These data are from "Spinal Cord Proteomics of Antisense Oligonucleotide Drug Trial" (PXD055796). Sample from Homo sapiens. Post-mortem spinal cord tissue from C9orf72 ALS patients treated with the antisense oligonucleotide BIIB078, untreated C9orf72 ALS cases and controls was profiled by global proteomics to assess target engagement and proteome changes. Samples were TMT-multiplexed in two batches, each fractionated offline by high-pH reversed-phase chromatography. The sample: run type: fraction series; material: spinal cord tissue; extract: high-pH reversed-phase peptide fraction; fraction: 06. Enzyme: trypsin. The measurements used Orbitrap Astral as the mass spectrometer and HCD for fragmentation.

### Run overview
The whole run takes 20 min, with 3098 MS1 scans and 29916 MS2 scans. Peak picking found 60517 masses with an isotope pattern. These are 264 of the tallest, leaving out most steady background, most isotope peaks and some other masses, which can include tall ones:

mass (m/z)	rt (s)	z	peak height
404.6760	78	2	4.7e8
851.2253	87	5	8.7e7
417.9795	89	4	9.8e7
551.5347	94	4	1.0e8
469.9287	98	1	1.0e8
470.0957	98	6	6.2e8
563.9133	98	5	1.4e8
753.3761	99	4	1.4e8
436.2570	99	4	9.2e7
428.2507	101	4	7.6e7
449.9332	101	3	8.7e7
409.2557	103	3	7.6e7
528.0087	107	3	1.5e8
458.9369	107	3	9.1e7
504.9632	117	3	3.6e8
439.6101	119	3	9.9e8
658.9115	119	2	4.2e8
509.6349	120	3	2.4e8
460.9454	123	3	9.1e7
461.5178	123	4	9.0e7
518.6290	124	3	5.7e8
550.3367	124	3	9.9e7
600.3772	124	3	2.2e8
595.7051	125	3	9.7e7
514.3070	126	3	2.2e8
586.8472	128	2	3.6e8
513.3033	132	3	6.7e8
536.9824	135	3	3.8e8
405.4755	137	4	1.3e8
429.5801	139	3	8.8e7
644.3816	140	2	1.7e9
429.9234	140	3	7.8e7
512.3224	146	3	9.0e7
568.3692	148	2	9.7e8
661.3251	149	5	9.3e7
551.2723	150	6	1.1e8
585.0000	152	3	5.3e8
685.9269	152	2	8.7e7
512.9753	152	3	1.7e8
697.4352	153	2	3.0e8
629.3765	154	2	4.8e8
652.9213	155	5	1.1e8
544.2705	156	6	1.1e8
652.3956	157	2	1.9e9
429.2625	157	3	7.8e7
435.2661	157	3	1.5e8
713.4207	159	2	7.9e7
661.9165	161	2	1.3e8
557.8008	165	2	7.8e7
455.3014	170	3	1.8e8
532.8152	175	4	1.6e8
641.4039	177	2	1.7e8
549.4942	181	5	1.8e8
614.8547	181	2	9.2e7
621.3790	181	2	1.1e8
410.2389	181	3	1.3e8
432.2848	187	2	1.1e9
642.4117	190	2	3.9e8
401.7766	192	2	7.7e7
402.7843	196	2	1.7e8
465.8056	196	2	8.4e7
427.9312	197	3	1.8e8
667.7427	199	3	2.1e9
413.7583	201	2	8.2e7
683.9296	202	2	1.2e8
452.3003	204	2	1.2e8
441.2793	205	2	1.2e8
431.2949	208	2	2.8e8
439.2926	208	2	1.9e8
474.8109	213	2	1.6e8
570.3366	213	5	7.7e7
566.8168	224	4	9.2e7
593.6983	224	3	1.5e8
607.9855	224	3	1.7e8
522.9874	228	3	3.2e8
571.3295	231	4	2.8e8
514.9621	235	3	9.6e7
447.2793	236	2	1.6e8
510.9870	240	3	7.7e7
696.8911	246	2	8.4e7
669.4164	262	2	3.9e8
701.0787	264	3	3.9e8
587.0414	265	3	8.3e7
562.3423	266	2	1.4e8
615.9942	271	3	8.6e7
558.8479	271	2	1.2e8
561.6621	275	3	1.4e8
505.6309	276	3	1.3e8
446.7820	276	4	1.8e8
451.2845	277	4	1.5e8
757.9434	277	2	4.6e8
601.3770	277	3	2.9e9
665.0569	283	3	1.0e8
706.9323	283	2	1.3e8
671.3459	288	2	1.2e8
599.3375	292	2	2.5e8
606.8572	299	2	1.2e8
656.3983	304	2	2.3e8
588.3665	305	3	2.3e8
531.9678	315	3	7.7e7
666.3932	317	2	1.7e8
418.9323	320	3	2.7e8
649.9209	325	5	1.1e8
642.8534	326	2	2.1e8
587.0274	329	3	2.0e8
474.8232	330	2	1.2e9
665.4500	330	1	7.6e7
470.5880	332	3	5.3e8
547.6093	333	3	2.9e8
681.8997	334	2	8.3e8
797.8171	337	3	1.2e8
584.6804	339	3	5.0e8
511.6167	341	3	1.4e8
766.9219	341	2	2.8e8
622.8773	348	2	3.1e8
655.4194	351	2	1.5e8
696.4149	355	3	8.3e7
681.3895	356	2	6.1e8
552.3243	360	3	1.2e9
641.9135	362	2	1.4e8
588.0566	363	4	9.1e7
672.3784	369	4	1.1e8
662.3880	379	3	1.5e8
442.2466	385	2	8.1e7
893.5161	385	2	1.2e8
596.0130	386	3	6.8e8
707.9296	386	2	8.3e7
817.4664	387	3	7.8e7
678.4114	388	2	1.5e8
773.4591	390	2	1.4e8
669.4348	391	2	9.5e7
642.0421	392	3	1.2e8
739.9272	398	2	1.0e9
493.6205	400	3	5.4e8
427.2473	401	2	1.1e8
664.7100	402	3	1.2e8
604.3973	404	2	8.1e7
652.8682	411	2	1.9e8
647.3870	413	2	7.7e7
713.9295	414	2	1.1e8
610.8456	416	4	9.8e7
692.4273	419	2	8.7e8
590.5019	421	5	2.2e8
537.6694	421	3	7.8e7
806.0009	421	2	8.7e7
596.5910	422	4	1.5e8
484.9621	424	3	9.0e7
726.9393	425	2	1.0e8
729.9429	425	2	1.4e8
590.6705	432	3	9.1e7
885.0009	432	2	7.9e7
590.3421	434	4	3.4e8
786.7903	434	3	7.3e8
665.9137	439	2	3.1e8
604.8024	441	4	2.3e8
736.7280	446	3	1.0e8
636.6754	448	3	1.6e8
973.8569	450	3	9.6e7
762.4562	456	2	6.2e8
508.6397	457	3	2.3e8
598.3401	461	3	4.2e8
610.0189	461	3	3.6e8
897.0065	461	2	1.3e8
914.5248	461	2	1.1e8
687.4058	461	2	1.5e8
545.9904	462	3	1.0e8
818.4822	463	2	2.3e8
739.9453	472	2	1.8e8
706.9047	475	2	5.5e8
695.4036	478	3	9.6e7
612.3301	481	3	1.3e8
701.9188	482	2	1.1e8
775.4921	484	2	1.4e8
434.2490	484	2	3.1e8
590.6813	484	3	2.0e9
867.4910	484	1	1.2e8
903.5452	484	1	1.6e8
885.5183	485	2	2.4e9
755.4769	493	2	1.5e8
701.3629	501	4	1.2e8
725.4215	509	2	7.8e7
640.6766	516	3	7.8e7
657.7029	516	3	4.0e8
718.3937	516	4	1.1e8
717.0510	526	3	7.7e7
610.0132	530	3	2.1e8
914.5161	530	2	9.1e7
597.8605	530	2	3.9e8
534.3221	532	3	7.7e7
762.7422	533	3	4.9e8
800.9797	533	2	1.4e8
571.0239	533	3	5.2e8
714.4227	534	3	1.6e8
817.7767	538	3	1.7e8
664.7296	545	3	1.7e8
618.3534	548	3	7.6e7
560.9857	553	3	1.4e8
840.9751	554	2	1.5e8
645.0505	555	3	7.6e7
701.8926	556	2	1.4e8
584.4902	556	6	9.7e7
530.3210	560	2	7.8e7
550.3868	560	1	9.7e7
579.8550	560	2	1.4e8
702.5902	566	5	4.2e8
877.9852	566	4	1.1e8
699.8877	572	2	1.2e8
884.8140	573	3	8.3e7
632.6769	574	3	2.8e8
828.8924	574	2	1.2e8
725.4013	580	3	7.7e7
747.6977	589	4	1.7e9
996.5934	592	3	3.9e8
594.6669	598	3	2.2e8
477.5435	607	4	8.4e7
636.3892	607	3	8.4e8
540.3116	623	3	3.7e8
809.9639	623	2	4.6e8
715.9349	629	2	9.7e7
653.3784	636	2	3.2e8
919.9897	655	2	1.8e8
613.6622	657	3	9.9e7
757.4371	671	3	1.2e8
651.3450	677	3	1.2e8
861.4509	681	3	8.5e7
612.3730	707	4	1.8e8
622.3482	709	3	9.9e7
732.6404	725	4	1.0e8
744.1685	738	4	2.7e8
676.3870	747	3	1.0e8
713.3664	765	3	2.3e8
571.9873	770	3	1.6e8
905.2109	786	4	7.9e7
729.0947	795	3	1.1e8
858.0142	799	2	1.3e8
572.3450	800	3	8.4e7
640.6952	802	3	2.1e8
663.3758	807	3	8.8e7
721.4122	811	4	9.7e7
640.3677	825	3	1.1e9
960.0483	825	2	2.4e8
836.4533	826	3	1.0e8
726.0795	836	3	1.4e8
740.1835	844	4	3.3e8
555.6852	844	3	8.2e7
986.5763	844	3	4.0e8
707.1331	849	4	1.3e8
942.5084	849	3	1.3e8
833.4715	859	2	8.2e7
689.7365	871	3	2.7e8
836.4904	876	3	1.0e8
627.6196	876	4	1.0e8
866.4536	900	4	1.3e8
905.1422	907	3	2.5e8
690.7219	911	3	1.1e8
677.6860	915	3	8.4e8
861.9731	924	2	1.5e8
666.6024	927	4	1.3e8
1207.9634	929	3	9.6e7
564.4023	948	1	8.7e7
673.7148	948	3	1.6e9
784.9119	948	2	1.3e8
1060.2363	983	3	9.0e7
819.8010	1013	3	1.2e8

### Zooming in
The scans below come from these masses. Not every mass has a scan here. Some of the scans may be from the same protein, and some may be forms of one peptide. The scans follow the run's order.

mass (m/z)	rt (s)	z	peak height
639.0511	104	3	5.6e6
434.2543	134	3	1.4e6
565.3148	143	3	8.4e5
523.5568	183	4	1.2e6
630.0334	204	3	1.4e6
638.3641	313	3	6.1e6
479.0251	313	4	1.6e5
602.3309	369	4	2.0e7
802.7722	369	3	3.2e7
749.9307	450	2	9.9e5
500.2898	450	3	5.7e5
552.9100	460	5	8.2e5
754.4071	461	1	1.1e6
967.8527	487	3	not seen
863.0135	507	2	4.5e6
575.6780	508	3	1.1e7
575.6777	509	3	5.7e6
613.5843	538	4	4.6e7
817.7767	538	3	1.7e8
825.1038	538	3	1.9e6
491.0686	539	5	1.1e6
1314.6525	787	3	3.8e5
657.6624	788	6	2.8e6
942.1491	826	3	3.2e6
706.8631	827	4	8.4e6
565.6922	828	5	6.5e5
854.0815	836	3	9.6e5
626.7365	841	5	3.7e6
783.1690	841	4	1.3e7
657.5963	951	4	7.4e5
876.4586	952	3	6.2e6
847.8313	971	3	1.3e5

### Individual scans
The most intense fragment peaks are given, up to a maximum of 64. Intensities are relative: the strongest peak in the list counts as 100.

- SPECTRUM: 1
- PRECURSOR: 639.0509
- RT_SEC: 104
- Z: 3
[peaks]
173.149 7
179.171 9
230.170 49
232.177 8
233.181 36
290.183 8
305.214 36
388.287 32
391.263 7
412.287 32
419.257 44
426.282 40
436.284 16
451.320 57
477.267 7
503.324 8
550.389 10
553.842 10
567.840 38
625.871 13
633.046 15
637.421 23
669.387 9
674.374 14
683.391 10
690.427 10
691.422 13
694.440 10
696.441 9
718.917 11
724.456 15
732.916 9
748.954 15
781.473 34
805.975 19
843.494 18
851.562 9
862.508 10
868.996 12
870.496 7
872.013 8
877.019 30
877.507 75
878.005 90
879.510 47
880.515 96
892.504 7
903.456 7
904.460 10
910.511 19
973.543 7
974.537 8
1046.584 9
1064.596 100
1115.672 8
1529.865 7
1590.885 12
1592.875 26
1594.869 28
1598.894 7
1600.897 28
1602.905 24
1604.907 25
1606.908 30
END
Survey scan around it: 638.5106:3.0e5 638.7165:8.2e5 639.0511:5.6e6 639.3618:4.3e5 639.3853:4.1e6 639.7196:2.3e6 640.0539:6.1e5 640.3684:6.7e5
What it could be:
  [+304.2071]-NK[+304.2071]PGEGSSVK[+304.2071] (prob. 0.99)
Marked peaks: 451.32 -> y1 | 550.39 -> y2 | 637.42 -> y3 | 724.46 -> y4 | 781.47 -> y5 | 910.51 -> y6 | 1064.60 -> y8 | 748.95 -> y9^2 | 419.26 -> b1 | 851.56 -> b2 | 426.28 -> b2^2 | 503.32 -> b4^2 | 567.84 -> b5^2 | 683.39 -> b8^2 | 732.92 -> b9^2 | 892.50 -> y6-18 | 1046.58 -> y8-18 | 674.37 -> b8-18^2 | 391.26 -> a1 | 633.05 -> precursor-18^3 | 305.21 -> intact tag

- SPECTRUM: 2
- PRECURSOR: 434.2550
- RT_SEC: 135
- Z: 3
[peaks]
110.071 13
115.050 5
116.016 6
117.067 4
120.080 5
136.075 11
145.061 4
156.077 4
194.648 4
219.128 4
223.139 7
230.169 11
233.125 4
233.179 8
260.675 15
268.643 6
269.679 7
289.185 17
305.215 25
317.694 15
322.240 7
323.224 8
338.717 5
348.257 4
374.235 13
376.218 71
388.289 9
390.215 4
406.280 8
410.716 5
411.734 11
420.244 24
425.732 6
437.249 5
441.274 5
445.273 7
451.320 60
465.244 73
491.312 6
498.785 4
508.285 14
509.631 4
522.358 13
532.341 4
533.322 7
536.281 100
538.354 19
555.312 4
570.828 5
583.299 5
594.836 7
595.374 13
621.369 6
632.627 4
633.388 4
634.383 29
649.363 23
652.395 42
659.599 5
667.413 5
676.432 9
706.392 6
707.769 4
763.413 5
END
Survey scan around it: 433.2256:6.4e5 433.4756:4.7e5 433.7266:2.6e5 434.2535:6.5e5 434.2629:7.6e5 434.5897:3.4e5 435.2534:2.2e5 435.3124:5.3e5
What it could be:
  [+304.2071]-GLAC[+57.0215]GSK[+304.2071] (prob. 0.80)
Marked peaks: 451.32 -> y1 | 538.35 -> y2 | 269.68 -> y2^2 | 595.37 -> y3 | 706.39 -> b4 | 763.41 -> b5 | 260.68 -> y2-18^2 | 289.19 -> y3-18^2 | 305.22 -> intact tag

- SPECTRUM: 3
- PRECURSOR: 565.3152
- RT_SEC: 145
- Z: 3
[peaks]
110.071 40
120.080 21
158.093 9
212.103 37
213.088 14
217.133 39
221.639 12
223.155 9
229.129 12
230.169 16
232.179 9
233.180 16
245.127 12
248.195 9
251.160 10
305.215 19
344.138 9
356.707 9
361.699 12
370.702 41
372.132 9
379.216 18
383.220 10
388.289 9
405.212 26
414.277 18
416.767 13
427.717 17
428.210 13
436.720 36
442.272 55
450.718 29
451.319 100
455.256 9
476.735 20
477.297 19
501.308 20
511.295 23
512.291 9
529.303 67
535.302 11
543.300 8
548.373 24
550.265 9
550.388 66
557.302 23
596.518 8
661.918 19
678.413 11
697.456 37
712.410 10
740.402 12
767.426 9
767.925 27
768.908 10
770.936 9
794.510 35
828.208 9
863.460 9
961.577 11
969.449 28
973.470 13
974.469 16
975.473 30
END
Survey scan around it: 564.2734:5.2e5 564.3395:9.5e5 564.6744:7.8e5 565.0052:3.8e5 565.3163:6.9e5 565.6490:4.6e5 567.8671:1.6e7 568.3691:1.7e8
What it could be:
  [+304.2071]-HSPNC[+57.0215]PFVK[+304.2071] (prob. 0.99)
Marked peaks: 451.32 -> y1 | 550.39 -> y2 | 697.46 -> y3 | 794.51 -> y4 | 442.27 -> b1 | 221.64 -> b1^2 | 529.30 -> b2 | 740.40 -> b4 | 370.70 -> b4^2 | 450.72 -> b5^2 | 511.30 -> b2-18 | 361.70 -> b4-18^2 | 414.28 -> a1 | 501.31 -> a2 | 712.41 -> a4 | 212.10 -> int. PN | 217.13 -> int. PF-28 | 245.13 -> int. PF | 372.13 -> int. PNC[+57.0215] | 110.07 -> imm. H | 120.08 -> imm. F | 305.22 -> intact tag

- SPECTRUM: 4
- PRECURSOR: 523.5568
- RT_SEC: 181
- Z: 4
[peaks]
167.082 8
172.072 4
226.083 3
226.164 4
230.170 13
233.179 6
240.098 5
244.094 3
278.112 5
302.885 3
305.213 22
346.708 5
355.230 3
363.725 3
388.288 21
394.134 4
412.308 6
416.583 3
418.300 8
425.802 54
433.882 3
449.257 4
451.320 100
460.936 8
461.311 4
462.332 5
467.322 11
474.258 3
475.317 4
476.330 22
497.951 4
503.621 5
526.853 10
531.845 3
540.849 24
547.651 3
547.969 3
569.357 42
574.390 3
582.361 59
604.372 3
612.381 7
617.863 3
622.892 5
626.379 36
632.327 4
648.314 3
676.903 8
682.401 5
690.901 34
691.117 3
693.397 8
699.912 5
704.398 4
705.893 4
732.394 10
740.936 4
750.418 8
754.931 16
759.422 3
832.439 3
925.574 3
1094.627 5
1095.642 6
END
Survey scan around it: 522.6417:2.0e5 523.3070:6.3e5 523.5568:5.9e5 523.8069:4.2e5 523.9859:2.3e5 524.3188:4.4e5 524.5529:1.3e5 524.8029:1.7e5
What it could be:
  [+304.2071]-LK[+304.2071]TEGNEQMK[+304.2071] at M+1 (prob. 0.99)
Marked peaks: 451.32 -> y1 | 226.16 -> y1^2 | 582.36 -> y2 | 418.30 -> b1 | 425.80 -> b2^2 | 476.33 -> b3^2 | 540.85 -> b4^2 | 569.36 -> b5^2 | 626.38 -> b6^2 | 690.90 -> b7^2 | 754.93 -> b8^2 | 693.40 -> y3-17 | 467.32 -> b3-18^2 | 531.85 -> b4-18^2 | 617.86 -> b6-17^2 | 682.40 -> b7-17^2 | 172.07 -> int. GN | 226.08 -> int. NE-18 | 244.09 -> int. NE | 305.21 -> intact tag

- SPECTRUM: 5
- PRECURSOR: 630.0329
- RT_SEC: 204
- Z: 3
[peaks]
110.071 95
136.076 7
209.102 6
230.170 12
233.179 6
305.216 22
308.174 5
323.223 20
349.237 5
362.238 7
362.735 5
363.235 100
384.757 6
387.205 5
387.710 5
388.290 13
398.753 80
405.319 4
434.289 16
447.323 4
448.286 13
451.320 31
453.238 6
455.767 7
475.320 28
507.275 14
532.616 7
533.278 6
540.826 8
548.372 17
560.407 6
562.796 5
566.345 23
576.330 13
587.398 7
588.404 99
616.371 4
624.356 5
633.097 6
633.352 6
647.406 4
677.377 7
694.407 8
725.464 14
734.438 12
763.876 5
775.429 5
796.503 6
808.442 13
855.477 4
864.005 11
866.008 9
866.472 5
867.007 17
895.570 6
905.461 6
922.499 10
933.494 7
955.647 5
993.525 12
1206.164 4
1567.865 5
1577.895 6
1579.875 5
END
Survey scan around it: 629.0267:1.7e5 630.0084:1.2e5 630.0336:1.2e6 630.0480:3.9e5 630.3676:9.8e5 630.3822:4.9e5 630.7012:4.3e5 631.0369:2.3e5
What it could be:
  [+304.2071]-GLIHAVANNQDK[+304.2071] (prob. 0.99)
Marked peaks: 451.32 -> y1 | 566.35 -> y2 | 694.41 -> y3 | 808.44 -> y4 | 922.50 -> y5 | 993.53 -> y6 | 362.24 -> b1 | 475.32 -> b2 | 588.40 -> b3 | 725.46 -> b4 | 363.24 -> b4^2 | 796.50 -> b5 | 398.75 -> b5^2 | 895.57 -> b6 | 448.29 -> b6^2 | 540.83 -> b8^2 | 434.29 -> y1-17 | 677.38 -> y3-17 | 905.46 -> y5-17 | 453.24 -> y5-17^2 | 447.32 -> a2 | 560.41 -> a3 | 624.36 -> precursor-17^3 | 209.10 -> int. HA | 308.17 -> int. HAV | 110.07 -> imm. H | 305.22 -> intact tag

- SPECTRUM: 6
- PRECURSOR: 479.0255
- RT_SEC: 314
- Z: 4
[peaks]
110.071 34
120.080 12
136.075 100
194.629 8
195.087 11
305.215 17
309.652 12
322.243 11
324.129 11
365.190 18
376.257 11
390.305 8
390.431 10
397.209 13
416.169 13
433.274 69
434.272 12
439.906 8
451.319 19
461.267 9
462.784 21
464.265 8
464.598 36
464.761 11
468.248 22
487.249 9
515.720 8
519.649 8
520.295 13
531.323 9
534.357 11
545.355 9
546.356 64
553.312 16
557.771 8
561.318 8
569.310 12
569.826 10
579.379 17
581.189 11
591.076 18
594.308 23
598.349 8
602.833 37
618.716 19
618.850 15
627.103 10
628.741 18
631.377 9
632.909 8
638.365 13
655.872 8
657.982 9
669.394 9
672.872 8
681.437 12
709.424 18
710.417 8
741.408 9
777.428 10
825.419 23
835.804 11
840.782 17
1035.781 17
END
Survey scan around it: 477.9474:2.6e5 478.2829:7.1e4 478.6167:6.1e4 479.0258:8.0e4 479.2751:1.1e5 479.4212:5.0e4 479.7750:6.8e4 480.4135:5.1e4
What it could be:
  [+304.2071]-QLYVLGHEAM[+15.9949]K[+304.2071] (prob. 0.99)
Marked peaks: 451.32 -> y1 | 598.35 -> y2 | 669.39 -> y3 | 468.25 -> y5^2 | 553.31 -> y7^2 | 602.83 -> y8^2 | 433.27 -> b1 | 546.36 -> b2 | 709.42 -> b3 | 534.36 -> y2-64 | 681.44 -> a3 | 638.37 -> precursor^3 | 324.13 -> int. GHE | 110.07 -> imm. H | 136.08 -> imm. Y | 305.22 -> intact tag

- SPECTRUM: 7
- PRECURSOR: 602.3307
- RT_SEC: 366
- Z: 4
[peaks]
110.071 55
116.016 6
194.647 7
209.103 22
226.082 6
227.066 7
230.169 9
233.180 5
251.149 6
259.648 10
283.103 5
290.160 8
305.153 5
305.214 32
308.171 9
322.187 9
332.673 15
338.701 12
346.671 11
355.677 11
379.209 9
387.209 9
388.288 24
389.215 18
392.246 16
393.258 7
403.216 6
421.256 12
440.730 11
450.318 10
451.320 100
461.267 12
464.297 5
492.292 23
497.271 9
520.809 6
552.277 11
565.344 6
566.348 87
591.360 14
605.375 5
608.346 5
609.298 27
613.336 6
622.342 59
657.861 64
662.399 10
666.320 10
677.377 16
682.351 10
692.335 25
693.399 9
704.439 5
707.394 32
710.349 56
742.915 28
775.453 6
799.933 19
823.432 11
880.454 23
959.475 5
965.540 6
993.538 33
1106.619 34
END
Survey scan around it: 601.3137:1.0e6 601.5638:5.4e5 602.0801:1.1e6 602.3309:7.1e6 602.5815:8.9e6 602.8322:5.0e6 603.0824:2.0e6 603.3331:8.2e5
Compared with scan 5, the neutral mass is about 518.22 Da heavier. Recurring here: scan 5's y1 and y2. Shifted by that mass, divided by the ion's charge: that scan's b1 to 880.45 (b6 here), b2 to 993.54 (b7 here), b3 to 1106.62 (b8 here), b4^2 to 622.34 (b9^2 here), b5^2 to 657.86 (b10^2 here).
What it could be:
  [+304.2071]-SC[+57.0215]GTIGLIHAVANNQDK[+304.2071] (prob. 0.99)
Marked peaks: 451.32 -> y1 | 566.35 -> y2 | 497.27 -> y6^2 | 392.25 -> b1 | 552.28 -> b2 | 609.30 -> b3 | 710.35 -> b4 | 823.43 -> b5 | 880.45 -> b6 | 993.54 -> b7 | 1106.62 -> b8 | 622.34 -> b9^2 | 657.86 -> b10^2 | 707.39 -> b11^2 | 742.92 -> b12^2 | 799.93 -> b13^2 | 677.38 -> y3-17 | 338.70 -> y3-18^2 | 692.34 -> b4-18 | 613.34 -> b9-18^2 | 682.35 -> a4 | 965.54 -> a7 | 209.10 -> int. HA | 251.15 -> int. IH | 308.17 -> int. HAV | 322.19 -> int. IHA | 379.21 -> int. HAVA | 421.26 -> int. GLIH | 110.07 -> imm. H | 305.21 -> intact tag

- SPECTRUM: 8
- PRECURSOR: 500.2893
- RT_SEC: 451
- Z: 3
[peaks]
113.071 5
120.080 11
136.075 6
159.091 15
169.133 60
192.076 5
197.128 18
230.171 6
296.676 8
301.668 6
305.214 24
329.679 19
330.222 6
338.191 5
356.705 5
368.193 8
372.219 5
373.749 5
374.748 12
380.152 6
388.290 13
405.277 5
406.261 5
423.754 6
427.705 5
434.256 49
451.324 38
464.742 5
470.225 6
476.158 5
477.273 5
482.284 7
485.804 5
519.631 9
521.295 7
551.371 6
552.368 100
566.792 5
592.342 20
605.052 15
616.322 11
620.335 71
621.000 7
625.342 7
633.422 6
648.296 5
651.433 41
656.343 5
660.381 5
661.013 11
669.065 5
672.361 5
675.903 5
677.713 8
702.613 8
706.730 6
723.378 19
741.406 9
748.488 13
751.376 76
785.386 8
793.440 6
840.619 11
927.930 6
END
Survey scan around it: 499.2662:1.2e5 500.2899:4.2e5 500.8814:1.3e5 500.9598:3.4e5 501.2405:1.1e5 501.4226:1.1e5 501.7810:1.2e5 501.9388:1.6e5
What it could be:
  [+304.2071]-EWMPVTK[+304.2071] (prob. 0.99)
Marked peaks: 451.32 -> y1 | 552.37 -> y2 | 651.43 -> y3 | 748.49 -> y4 | 374.75 -> y4^2 | 434.26 -> b1 | 620.34 -> b2 | 751.38 -> b3 | 633.42 -> y3-18 | 406.26 -> a1 | 592.34 -> a2 | 723.38 -> a3 | 169.13 -> int. PV-28 | 197.13 -> int. PV | 159.09 -> imm. W | 305.21 -> intact tag

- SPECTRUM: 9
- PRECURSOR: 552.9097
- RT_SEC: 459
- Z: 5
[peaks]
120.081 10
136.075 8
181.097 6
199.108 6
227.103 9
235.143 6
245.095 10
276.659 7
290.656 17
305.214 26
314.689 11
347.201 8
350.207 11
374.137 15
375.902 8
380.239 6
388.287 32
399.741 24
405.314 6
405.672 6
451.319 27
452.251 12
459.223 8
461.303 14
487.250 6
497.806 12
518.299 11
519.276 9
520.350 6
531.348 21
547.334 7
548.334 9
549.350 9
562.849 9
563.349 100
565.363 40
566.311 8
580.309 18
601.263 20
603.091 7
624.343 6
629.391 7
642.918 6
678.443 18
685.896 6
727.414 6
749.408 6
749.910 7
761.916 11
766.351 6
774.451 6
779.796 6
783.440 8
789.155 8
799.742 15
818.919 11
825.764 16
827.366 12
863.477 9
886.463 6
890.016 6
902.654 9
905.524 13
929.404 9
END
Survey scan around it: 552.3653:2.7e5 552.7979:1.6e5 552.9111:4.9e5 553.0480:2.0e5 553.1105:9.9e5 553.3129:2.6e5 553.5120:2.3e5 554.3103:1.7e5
What it could be:
  [+304.2071]-M[+15.9949]QLK[+304.2071]PM[+15.9949]EINPEMLNK[+304.2071] (prob. 0.98)
Marked peaks: 451.32 -> y1 | 565.36 -> y2 | 678.44 -> y3 | 518.30 -> y6^2 | 452.25 -> b1 | 580.31 -> b2 | 563.35 -> b4^2 | 749.91 -> b7^2 | 863.48 -> b9^2 | 548.33 -> y2-17 | 566.31 -> y7-18^2 | 629.39 -> b3-64 | 374.14 -> int. PM[+15.9949]E | 601.26 -> int. PM[+15.9949]EIN | 305.21 -> intact tag

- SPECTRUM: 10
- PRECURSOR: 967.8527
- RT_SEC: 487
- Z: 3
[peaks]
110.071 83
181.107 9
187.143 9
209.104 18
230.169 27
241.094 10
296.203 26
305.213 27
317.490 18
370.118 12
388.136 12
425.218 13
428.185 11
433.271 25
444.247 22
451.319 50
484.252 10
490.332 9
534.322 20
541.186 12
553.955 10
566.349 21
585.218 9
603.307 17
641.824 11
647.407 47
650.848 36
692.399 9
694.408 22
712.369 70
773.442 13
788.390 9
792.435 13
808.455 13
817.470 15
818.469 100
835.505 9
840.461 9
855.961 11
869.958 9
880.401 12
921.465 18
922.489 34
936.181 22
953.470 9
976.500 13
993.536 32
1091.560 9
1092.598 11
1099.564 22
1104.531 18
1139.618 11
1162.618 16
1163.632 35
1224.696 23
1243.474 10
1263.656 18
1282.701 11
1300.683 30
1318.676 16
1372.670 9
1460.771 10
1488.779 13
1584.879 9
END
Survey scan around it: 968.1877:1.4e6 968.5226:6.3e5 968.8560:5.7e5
Compared with scan 7, the neutral mass is about 495.24 Da heavier. Recurring here: that scan's y1 and y2. Moved by the same mass, divided by the ion's charge: scan 7's b3 to 1104.53 (b8 here), b5 to 1318.68 (b10 here), b7 to 1488.78 (b12 here), b9^2 to 869.96 (b14^2 here).
What it could be:
  [+304.2071]-QTIGNS[-18.0106]C[+57.0215]GTIGLIHAVANNQDK[+304.2071] (prob. 0.85)
Marked peaks: 451.32 -> y1 | 566.35 -> y2 | 694.41 -> y3 | 808.46 -> y4 | 922.49 -> y5 | 993.54 -> y6 | 1092.60 -> y7 | 1163.63 -> y8 | 1300.68 -> y9 | 650.85 -> y9^2 | 792.44 -> y12^2 | 1099.56 -> y18^2 | 433.27 -> b1 | 534.32 -> b2 | 647.41 -> b3 | 818.47 -> b5 | 1104.53 -> b8 | 1318.68 -> b10 | 1488.78 -> b12 | 869.96 -> b14^2 | 976.50 -> y6-17 | 1282.70 -> y9-18 | 840.46 -> y13-17^2 | 181.11 -> int. HA-28 | 209.10 -> int. HA | 241.09 -> int. GNS[-18.0106] | 428.19 -> int. ANNQ | 110.07 -> imm. H | 305.21 -> intact tag

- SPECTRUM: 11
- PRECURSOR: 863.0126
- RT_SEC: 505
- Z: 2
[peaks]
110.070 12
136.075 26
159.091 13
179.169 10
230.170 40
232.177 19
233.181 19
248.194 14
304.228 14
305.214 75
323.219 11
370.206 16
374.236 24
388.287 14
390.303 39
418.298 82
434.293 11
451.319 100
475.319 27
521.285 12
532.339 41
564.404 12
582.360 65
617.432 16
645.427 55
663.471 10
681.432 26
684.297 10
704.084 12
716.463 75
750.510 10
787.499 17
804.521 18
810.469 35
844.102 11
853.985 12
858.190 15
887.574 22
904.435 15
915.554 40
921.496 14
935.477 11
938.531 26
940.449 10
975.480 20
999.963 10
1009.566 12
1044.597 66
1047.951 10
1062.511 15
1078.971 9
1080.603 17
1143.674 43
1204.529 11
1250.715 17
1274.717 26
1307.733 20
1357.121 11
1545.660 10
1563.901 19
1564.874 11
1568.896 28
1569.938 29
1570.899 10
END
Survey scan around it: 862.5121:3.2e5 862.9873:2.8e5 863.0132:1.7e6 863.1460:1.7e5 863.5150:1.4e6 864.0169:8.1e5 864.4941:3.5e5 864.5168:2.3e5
What it could be:
  [+304.2071]-IGGLAAQEVMK[+304.2071] (prob. 0.99)
Marked peaks: 451.32 -> y1 | 582.36 -> y2 | 681.43 -> y3 | 810.47 -> y4 | 938.53 -> y5 | 1009.57 -> y6 | 1080.60 -> y7 | 1250.72 -> y9 | 1307.73 -> y10 | 418.30 -> b1 | 475.32 -> b2 | 532.34 -> b3 | 645.43 -> b4 | 716.46 -> b5 | 787.50 -> b6 | 915.55 -> b7 | 1044.60 -> b8 | 1143.67 -> b9 | 1274.72 -> b10 | 434.29 -> y1-17 | 921.50 -> y5-17 | 390.30 -> a1 | 617.43 -> a4 | 305.21 -> intact tag

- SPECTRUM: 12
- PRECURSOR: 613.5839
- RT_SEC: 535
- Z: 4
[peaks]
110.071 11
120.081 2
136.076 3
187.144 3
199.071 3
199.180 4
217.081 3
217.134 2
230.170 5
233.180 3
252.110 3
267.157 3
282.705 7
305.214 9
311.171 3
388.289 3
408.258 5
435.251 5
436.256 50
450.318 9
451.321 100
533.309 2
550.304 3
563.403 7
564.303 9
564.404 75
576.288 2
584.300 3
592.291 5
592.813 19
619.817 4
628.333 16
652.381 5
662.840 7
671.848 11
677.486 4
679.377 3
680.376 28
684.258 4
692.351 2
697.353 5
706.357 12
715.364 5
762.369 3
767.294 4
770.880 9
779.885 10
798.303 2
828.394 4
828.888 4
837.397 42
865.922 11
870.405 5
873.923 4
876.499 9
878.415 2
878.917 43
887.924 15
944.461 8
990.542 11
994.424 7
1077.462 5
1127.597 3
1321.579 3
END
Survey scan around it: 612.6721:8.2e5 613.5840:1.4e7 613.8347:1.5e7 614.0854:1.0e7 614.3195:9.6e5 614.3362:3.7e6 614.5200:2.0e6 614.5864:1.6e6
What it could be:
  [+304.2071]-MPFPVNHGASSEDTLLK[+304.2071] (prob. 0.99)
Marked peaks: 451.32 -> y1 | 564.40 -> y2 | 282.71 -> y2^2 | 677.49 -> y3 | 436.26 -> b1 | 533.31 -> b2 | 680.38 -> b3 | 876.50 -> b5 | 990.54 -> b6 | 1127.60 -> b7 | 564.30 -> b7^2 | 592.81 -> b8^2 | 628.33 -> b9^2 | 671.85 -> b10^2 | 715.36 -> b11^2 | 779.89 -> b12^2 | 837.40 -> b13^2 | 887.92 -> b14^2 | 944.46 -> b15^2 | 584.30 -> b8-17^2 | 619.82 -> b9-17^2 | 662.84 -> b10-18^2 | 706.36 -> b11-18^2 | 770.88 -> b12-18^2 | 828.39 -> b13-18^2 | 828.89 -> b13-17^2 | 878.92 -> b14-18^2 | 408.26 -> a1 | 652.38 -> a3 | 199.07 -> int. SE-18 | 217.08 -> int. SE | 252.11 -> int. NH | 311.17 -> int. PVN | 576.29 -> int. PVNHGA | 692.35 -> int. PFPVNH | 110.07 -> imm. H | 120.08 -> imm. F | 305.21 -> intact tag

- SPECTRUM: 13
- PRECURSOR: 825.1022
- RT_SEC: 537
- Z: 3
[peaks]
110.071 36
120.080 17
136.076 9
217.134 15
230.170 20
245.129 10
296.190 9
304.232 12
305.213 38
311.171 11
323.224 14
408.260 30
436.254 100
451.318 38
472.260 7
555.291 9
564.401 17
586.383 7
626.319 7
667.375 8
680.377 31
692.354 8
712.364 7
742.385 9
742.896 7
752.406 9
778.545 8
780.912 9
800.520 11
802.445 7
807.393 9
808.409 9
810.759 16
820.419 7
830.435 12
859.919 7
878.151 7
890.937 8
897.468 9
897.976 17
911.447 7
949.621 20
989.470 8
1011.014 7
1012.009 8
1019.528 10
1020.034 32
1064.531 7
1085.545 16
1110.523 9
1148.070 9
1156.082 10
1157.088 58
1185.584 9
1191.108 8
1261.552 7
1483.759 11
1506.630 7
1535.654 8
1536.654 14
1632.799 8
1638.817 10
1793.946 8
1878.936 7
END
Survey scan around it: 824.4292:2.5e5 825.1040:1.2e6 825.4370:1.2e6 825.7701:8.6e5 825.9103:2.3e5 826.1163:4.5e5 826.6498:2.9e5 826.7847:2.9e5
What it could be:
  [+304.2071]-MPFPVNHGASSEDTLLK[+304.2071] + a sodium ion in place of a proton (+21.982 Da) (site open) (prob. 0.40)
Marked peaks: 451.32 -> y1 | 564.40 -> y2 | 778.55 -> y4 | 1483.76 -> y11 | 742.39 -> y11^2 | 1793.95 -> y14 | 897.47 -> y14^2 | 1019.53 -> y16^2 | 436.25 -> b1 | 680.38 -> b3 | 1012.01 -> b16^2 | 1011.01 -> y16-17^2 | 555.29 -> b7-18^2 | 408.26 -> a1 | 311.17 -> int. PVN | 692.35 -> int. PFPVNH | 110.07 -> imm. H | 120.08 -> imm. F | 305.21 -> intact tag | 897.98 -> y14^2 isotope

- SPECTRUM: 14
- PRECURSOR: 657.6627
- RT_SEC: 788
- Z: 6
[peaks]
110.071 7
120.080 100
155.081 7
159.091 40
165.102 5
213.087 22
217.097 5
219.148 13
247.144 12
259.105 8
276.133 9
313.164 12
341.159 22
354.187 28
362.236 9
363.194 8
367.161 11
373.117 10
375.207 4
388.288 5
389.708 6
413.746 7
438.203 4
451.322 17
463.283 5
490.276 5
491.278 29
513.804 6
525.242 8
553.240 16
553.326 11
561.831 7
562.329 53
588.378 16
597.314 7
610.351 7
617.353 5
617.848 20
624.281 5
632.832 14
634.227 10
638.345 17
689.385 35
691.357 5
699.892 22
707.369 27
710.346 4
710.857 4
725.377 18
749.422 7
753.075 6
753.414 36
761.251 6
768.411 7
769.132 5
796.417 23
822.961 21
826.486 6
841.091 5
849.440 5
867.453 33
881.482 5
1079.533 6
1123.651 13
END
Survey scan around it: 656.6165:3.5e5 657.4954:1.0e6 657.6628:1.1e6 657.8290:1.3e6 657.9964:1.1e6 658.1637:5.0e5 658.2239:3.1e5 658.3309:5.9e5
What it could be:
  [+304.2071]-GEFSAAPDPGWPDC[+57.0215]FNSGVFVFQPSLHTHK[+304.2071] at M+1 (prob. 0.98)
Marked peaks: 451.32 -> y1 | 588.38 -> y2 | 826.49 -> y4 | 413.75 -> y4^2 | 513.80 -> y6^2 | 1123.65 -> y7 | 562.33 -> y7^2 | 699.89 -> y9^2 | 749.42 -> y10^2 | 822.96 -> y11^2 | 841.09 -> y19^3 | 362.24 -> b1 | 491.28 -> b2 | 638.35 -> b3 | 725.38 -> b4 | 796.42 -> b5 | 867.45 -> b6 | 1079.53 -> b8 | 553.33 -> y7-18^2 | 617.35 -> y8-18^2 | 617.85 -> y8-17^2 | 707.37 -> b4-18 | 849.44 -> b6-18 | 463.28 -> a2 | 610.35 -> a3 | 155.08 -> int. PG | 213.09 -> int. PD | 219.15 -> int. VF-28 | 247.14 -> int. VF | 259.11 -> int. NSG | 276.13 -> int. FQ | 341.16 -> int. PGW | 367.16 -> int. PDPG | 373.12 -> int. PDC[+57.0215] | 553.24 -> int. PDPGW | 634.23 -> int. PDC[+57.0215]FN | 110.07 -> imm. H | 120.08 -> imm. F | 159.09 -> imm. W

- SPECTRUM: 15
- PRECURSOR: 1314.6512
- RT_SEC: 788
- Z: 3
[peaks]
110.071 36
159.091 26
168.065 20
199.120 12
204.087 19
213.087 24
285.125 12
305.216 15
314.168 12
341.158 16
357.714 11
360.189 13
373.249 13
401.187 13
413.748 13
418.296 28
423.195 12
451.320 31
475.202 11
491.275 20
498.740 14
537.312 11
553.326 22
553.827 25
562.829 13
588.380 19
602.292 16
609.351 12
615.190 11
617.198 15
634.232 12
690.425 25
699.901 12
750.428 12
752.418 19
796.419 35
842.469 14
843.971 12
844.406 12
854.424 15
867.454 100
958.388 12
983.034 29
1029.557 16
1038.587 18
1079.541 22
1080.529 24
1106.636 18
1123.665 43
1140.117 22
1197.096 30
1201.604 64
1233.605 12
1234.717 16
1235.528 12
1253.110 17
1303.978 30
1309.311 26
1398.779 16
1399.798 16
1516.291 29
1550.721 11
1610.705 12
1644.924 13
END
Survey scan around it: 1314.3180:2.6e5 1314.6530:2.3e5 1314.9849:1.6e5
What it could be:
  [+304.2071]-GEFSAAPDPGWPDC[+57.0215]FNSGVFVFQPSLHTHK[+304.2071] at M+2 (prob. 0.90)
Marked peaks: 451.32 -> y1 | 588.38 -> y2 | 413.75 -> y4^2 | 1123.67 -> y7 | 1398.78 -> y9 | 699.90 -> y9^2 | 1644.92 -> y11 | 491.28 -> b2 | 796.42 -> b5 | 867.45 -> b6 | 1079.54 -> b8 | 1233.61 -> b10 | 1106.64 -> y7-17 | 553.33 -> y7-18^2 | 553.83 -> y7-17^2 | 634.23 -> int. PDC[+57.0215]FN | 110.07 -> imm. H | 159.09 -> imm. W | 305.22 -> intact tag

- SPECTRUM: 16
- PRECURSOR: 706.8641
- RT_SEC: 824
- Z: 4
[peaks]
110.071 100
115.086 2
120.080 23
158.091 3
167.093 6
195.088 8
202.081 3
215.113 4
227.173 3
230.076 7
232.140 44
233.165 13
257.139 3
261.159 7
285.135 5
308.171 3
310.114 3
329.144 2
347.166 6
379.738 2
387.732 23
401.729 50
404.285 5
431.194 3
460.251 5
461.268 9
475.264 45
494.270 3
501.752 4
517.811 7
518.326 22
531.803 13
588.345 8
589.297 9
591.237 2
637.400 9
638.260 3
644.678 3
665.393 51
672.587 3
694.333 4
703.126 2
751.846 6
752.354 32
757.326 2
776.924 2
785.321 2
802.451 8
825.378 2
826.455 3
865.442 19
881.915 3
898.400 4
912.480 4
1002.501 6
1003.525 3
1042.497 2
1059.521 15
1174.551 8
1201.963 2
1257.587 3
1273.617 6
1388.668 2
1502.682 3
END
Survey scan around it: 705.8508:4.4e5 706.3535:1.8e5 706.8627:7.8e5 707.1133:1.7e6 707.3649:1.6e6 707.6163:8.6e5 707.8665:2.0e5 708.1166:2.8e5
What it could be:
  [+304.2071]-VNFHFILFN[+0.9840]NVDGHLYELDGR (prob. 0.90)
  [+304.2071]-VNFHFILFNN[+0.9840]VDGHLYELDGR (prob. 0.05)
The peaks do not settle the modification site.
Marked peaks under the best match: 232.14 -> y2 | 347.17 -> y3 | 460.25 -> y4 | 589.30 -> y5 | 752.35 -> y6 | 865.44 -> y7 | 1002.50 -> y8 | 501.75 -> y8^2 | 1059.52 -> y9 | 1174.55 -> y10 | 1273.62 -> y11 | 694.33 -> y12^2 | 1502.68 -> y13 | 751.85 -> y13^2 | 825.38 -> y14^2 | 881.92 -> y15^2 | 404.29 -> b1 | 518.33 -> b2 | 665.39 -> b3 | 802.45 -> b4 | 401.73 -> b4^2 | 475.26 -> b5^2 | 531.80 -> b6^2 | 588.35 -> b7^2 | 158.09 -> y1-17 | 215.11 -> y2-17 | 1042.50 -> y9-17 | 637.40 -> a3 | 167.09 -> int. GH-28 | 195.09 -> int. GH | 202.08 -> int. N[+0.9840]N-28 | 227.17 -> int. IL | 230.08 -> int. N[+0.9840]N | 233.17 -> int. FI-28 | 257.14 -> int. FH-28 | 261.16 -> int. FI | 285.14 -> int. FH | 308.17 -> int. GHL | 310.11 -> int. DGH | 329.14 -> int. N[+0.9840]NV | 110.07 -> imm. H | 120.08 -> imm. F

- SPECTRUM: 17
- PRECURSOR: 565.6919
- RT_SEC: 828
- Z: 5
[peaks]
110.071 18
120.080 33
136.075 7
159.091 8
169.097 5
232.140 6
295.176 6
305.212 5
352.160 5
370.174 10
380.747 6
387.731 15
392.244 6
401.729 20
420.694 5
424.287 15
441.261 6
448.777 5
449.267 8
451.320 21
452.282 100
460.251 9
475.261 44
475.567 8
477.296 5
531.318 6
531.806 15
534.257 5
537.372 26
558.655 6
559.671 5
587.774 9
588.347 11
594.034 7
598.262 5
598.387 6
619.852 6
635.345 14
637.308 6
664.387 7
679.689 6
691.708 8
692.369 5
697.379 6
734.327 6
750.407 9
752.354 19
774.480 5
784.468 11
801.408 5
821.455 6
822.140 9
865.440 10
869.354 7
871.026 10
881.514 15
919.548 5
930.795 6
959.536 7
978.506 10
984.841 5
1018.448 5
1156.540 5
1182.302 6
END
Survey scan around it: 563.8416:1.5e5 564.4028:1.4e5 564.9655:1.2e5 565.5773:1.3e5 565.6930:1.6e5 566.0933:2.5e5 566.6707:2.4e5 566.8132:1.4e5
Same neutral mass as scan 16, at another charge and at about the same time. A modification may sit on another residue here, which would move the fragments between the two sites. Recurring here: that scan's b4^2, b5^2, b6^2, b7^2, y2, y4, y6 and y7.
What it could be:
  [+304.2071]-VNFHFILFNN[+0.9840]VDGHLYELDGR (prob. 0.50)
  [+304.2071]-VNFHFILFN[+0.9840]NVDGHLYELDGR (prob. 0.35)
Marked peaks under the best match: 232.14 -> y2 | 460.25 -> y4 | 752.35 -> y6 | 865.44 -> y7 | 587.77 -> y10^2 | 637.31 -> y11^2 | 401.73 -> b4^2 | 475.26 -> b5^2 | 531.81 -> b6^2 | 588.35 -> b7^2 | 1156.54 -> y10-18 | 110.07 -> imm. H | 120.08 -> imm. F | 136.08 -> imm. Y | 305.21 -> intact tag

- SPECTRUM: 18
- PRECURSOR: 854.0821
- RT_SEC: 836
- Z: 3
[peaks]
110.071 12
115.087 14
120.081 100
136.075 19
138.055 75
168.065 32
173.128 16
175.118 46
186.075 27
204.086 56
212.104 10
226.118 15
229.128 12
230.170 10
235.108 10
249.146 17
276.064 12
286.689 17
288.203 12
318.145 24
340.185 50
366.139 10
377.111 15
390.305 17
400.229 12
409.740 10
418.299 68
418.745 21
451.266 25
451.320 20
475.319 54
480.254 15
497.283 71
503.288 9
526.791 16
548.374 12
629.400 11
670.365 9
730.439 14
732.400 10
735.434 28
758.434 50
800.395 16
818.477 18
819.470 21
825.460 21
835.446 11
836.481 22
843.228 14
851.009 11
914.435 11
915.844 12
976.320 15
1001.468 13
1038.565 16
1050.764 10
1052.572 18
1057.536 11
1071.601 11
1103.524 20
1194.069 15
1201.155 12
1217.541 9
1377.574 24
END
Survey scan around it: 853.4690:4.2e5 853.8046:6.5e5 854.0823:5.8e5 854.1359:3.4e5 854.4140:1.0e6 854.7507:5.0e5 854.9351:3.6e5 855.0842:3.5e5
What it could be:
  [+304.2071]-LGPYTFSIC[+57.0215]DTSNFSDYIR (prob. 0.99)
Marked peaks: 175.12 -> y1 | 288.20 -> y2 | 451.27 -> y3 | 800.40 -> y6 | 914.44 -> y7 | 1001.47 -> y8 | 1217.54 -> y10 | 1377.57 -> y11 | 418.30 -> b1 | 475.32 -> b2 | 735.43 -> b4 | 836.48 -> b5 | 818.48 -> b5-18 | 1052.57 -> b7-18 | 390.31 -> a1 | 318.15 -> int. GPY | 377.11 -> int. C[+57.0215]DT | 120.08 -> imm. F | 136.08 -> imm. Y

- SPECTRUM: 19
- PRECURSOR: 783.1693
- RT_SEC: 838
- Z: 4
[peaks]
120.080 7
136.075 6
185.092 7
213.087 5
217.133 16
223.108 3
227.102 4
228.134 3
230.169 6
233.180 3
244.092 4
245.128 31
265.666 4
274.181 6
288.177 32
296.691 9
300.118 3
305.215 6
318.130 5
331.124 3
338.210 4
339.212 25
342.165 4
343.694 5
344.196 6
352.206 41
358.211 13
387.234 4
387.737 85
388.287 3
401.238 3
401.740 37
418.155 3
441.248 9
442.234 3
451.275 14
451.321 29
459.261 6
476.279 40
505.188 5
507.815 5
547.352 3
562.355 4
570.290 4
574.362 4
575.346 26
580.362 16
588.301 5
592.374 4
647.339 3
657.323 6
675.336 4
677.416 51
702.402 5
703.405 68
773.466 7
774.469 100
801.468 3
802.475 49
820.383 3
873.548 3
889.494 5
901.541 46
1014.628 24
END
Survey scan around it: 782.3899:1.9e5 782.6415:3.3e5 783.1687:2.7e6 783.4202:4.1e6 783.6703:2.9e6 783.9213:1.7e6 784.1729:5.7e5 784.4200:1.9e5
What it could be:
  [+304.2071]-GNVQVVIPFLTESYSSSQDPPEK[+304.2071] (prob. 0.99)
Marked peaks: 451.32 -> y1 | 580.36 -> y2 | 677.42 -> y3 | 339.21 -> y3^2 | 774.47 -> y4 | 387.74 -> y4^2 | 889.49 -> y5 | 476.28 -> b2 | 575.35 -> b3 | 703.41 -> b4 | 802.48 -> b5 | 901.54 -> b6 | 1014.63 -> b7 | 562.36 -> y2-18 | 547.35 -> a3 | 873.55 -> a6 | 185.09 -> int. DP-28 | 213.09 -> int. DP | 217.13 -> int. PF-28 | 227.10 -> int. PE | 228.13 -> int. VQ | 244.09 -> int. QD | 245.13 -> int. PF | 300.12 -> int. TES-18 | 318.13 -> int. TES | 331.12 -> int. SQD | 358.21 -> int. IPF | 418.16 -> int. SSQD | 441.25 -> int. NVQV | 459.26 -> int. PFLT | 588.30 -> int. PFLTE | 675.34 -> int. PFLTES | 120.08 -> imm. F | 136.08 -> imm. Y | 305.22 -> intact tag

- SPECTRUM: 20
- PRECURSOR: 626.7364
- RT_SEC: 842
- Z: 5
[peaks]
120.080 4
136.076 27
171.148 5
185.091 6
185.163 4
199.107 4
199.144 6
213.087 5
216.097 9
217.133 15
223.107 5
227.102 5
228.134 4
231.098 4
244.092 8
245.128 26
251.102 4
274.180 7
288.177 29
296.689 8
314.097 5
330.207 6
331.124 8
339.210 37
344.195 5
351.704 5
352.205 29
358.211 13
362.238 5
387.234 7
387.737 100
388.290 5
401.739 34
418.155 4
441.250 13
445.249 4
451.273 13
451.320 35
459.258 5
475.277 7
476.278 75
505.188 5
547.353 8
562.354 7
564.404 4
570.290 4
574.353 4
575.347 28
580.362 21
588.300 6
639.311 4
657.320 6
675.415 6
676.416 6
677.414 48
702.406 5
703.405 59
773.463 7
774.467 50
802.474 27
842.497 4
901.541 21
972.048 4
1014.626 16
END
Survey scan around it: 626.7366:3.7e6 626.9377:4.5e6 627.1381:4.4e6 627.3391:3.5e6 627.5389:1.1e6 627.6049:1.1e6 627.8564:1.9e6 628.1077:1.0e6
Same neutral mass as scan 19, in a different charge state and at about the same time. Shared peaks include scan 19's b6, b7, y1, y2, y3, y3^2, y4 and y4^2.
What it could be:
  [+304.2071]-GNVQVVIPFLTESYSSSQDPPEK[+304.2071] (prob. 0.99)
Marked peaks: 451.32 -> y1 | 580.36 -> y2 | 677.41 -> y3 | 339.21 -> y3^2 | 774.47 -> y4 | 387.74 -> y4^2 | 445.25 -> y5^2 | 362.24 -> b1 | 476.28 -> b2 | 575.35 -> b3 | 703.41 -> b4 | 802.47 -> b5 | 901.54 -> b6 | 1014.63 -> b7 | 562.35 -> y2-18 | 330.21 -> y3-18^2 | 547.35 -> a3 | 675.42 -> a4 | 171.15 -> int. VV-28 | 185.09 -> int. DP-28 | 199.11 -> int. PE-28 | 199.14 -> int. VV | 213.09 -> int. DP | 216.10 -> int. SQ | 217.13 -> int. PF-28 | 223.11 -> int. SY-28 | 227.10 -> int. PE | 228.13 -> int. VQ | 231.10 -> int. TE | 244.09 -> int. QD | 245.13 -> int. PF | 251.10 -> int. SY | 331.12 -> int. SQD | 358.21 -> int. IPF | 418.16 -> int. SSQD | 459.26 -> int. PFLT | 588.30 -> int. PFLTE | 120.08 -> imm. F | 136.08 -> imm. Y

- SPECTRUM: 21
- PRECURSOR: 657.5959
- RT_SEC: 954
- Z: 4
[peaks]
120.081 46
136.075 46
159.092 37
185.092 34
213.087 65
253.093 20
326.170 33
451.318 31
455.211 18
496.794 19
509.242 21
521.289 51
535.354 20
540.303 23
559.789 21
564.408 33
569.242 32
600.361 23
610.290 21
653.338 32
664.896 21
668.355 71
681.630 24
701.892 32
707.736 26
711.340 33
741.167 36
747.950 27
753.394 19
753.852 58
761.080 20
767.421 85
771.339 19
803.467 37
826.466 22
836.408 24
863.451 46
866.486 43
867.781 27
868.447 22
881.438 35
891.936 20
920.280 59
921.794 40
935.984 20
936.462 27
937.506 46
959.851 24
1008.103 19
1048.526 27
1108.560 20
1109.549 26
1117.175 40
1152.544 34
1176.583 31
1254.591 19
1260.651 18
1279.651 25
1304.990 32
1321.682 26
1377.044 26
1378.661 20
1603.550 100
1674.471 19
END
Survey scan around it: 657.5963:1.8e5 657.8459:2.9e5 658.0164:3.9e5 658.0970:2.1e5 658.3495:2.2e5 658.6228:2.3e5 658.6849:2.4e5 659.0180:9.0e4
What it could be:
  [+304.2071]-SEFVVPDLELPSWLTTGNYR (prob. 0.90)
Marked peaks: 509.24 -> y4 | 610.29 -> y5 | 711.34 -> y6 | 881.44 -> y15^2 | 521.29 -> b2 | 668.36 -> b3 | 767.42 -> b4 | 866.49 -> b5 | 1176.58 -> y10-18 | 1109.55 -> y19-18^2 | 653.34 -> precursor-17^4 | 326.17 -> int. PDL | 455.21 -> int. PDLE | 120.08 -> imm. F | 136.08 -> imm. Y | 159.09 -> imm. W

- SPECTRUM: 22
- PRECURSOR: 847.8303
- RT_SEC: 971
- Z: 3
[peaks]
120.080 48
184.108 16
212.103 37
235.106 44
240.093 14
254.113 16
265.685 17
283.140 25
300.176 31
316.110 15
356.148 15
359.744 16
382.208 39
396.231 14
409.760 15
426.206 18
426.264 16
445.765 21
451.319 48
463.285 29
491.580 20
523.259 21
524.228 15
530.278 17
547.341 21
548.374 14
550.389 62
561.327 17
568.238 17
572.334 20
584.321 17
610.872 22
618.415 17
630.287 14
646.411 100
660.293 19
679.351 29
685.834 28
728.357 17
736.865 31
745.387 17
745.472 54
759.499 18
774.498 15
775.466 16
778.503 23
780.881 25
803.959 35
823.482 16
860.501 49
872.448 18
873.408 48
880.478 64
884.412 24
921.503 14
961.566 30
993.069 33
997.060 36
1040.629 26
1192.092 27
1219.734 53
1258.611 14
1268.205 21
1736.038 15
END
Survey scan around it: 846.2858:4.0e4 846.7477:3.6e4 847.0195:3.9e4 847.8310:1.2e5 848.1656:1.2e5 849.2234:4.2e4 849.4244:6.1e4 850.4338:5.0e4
What it could be:
  [+304.2071]-IEVVN[+0.9840]FLVPNAVYDIVK[+304.2071] (prob. 0.99)
Marked peaks: 451.32 -> y1 | 550.39 -> y2 | 778.50 -> y4 | 1040.63 -> y6 | 547.34 -> b2 | 646.41 -> b3 | 745.47 -> b4 | 860.50 -> b5 | 1219.73 -> b8 | 618.42 -> a3 | 283.14 -> int. PNA | 382.21 -> int. VPNA | 120.08 -> imm. F

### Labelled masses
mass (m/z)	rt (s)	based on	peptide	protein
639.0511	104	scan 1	[+304.2071]-NK[+304.2071]PGEGSSVK[+304.2071]	AKAP7
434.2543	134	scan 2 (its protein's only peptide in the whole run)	[+304.2071]-GLAC[+57.0215]GSK[+304.2071] (uncertain)	NOTCH1, if the peptide is right (rests on one peptide)
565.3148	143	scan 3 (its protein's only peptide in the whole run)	[+304.2071]-HSPNC[+57.0215]PFVK[+304.2071]	BIRC6 (rests on one peptide)
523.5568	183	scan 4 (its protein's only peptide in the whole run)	[+304.2071]-LK[+304.2071]TEGNEQMK[+304.2071] at M+1	SGTA (rests on one peptide)
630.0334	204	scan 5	[+304.2071]-GLIHAVANNQDK[+304.2071]	UCHL1
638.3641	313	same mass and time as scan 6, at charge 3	[+304.2071]-QLYVLGHEAM[+15.9949]K[+304.2071]	UBA1
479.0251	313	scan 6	[+304.2071]-QLYVLGHEAM[+15.9949]K[+304.2071]	UBA1
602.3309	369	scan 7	[+304.2071]-SC[+57.0215]GTIGLIHAVANNQDK[+304.2071]	UCHL1
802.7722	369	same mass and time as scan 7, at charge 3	[+304.2071]-SC[+57.0215]GTIGLIHAVANNQDK[+304.2071]	UCHL1
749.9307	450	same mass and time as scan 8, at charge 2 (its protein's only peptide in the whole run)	[+304.2071]-EWMPVTK[+304.2071]	RPS2 (rests on one peptide)
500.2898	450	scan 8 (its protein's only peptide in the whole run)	[+304.2071]-EWMPVTK[+304.2071]	RPS2 (rests on one peptide)
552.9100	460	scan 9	[+304.2071]-M[+15.9949]QLK[+304.2071]PM[+15.9949]EINPEMLNK[+304.2071]	UCHL1
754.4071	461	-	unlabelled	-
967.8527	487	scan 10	[+304.2071]-QTIGNS[-18.0106]C[+57.0215]GTIGLIHAVANNQDK[+304.2071]	UCHL1
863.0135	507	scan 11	[+304.2071]-IGGLAAQEVMK[+304.2071]	UBA1
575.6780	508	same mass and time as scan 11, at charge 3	[+304.2071]-IGGLAAQEVMK[+304.2071]	UBA1
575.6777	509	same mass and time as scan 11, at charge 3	[+304.2071]-IGGLAAQEVMK[+304.2071]	UBA1
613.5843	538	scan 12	[+304.2071]-MPFPVNHGASSEDTLLK[+304.2071]	UCHL1
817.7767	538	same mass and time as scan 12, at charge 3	[+304.2071]-MPFPVNHGASSEDTLLK[+304.2071]	UCHL1
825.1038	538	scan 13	[+304.2071]-MPFPVNHGASSEDTLLK[+304.2071] with a sodium ion in place of a proton (+21.982 Da) (unlocalised) (only a guess)	UCHL1, if the peptide is right
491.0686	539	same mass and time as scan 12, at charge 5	[+304.2071]-MPFPVNHGASSEDTLLK[+304.2071]	UCHL1
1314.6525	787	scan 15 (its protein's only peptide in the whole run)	[+304.2071]-GEFSAAPDPGWPDC[+57.0215]FNSGVFVFQPSLHTHK[+304.2071] at M+2	GYG2 (rests on one peptide)
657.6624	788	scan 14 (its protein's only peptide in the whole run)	[+304.2071]-GEFSAAPDPGWPDC[+57.0215]FNSGVFVFQPSLHTHK[+304.2071] at M+1	GYG2 (rests on one peptide)
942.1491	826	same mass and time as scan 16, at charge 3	[+304.2071]-VNFHFILFN[+0.9840]NVDGHLYELDGR (site uncertain)	UCHL1
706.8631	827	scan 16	[+304.2071]-VNFHFILFN[+0.9840]NVDGHLYELDGR (site uncertain)	UCHL1
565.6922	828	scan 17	[+304.2071]-VNFHFILFNN[+0.9840]VDGHLYELDGR (uncertain)	UCHL1
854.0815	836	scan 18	[+304.2071]-LGPYTFSIC[+57.0215]DTSNFSDYIR	UBA1
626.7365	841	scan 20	[+304.2071]-GNVQVVIPFLTESYSSSQDPPEK[+304.2071]	UBA1
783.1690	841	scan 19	[+304.2071]-GNVQVVIPFLTESYSSSQDPPEK[+304.2071]	UBA1
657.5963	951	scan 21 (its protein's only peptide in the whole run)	[+304.2071]-SEFVVPDLELPSWLTTGNYR	GM2A (rests on one peptide)
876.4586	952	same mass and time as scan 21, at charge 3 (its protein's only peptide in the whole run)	[+304.2071]-SEFVVPDLELPSWLTTGNYR	GM2A (rests on one peptide)
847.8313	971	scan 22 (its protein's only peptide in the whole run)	[+304.2071]-IEVVN[+0.9840]FLVPNAVYDIVK[+304.2071]	ERLIN2 (rests on one peptide)

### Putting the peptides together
- Scans 5, 7, 9, 10, 12, 16 and 17: 6 peptides of Ubiquitin carboxyl-terminal hydrolase isozyme L1 (UCHL1, P09936). These scans cover residues 1-15, 84-105 and 158-195 of its 223 residues. Scan 13 may belong here too.
- Scans 6, 11, 18, 19 and 20: 4 peptides of Ubiquitin-like modifier-activating enzyme 1 (UBA1, P22314). These scans cover residues 58-68, 270-288, 401-411 and 605-627 of its 1058 residues.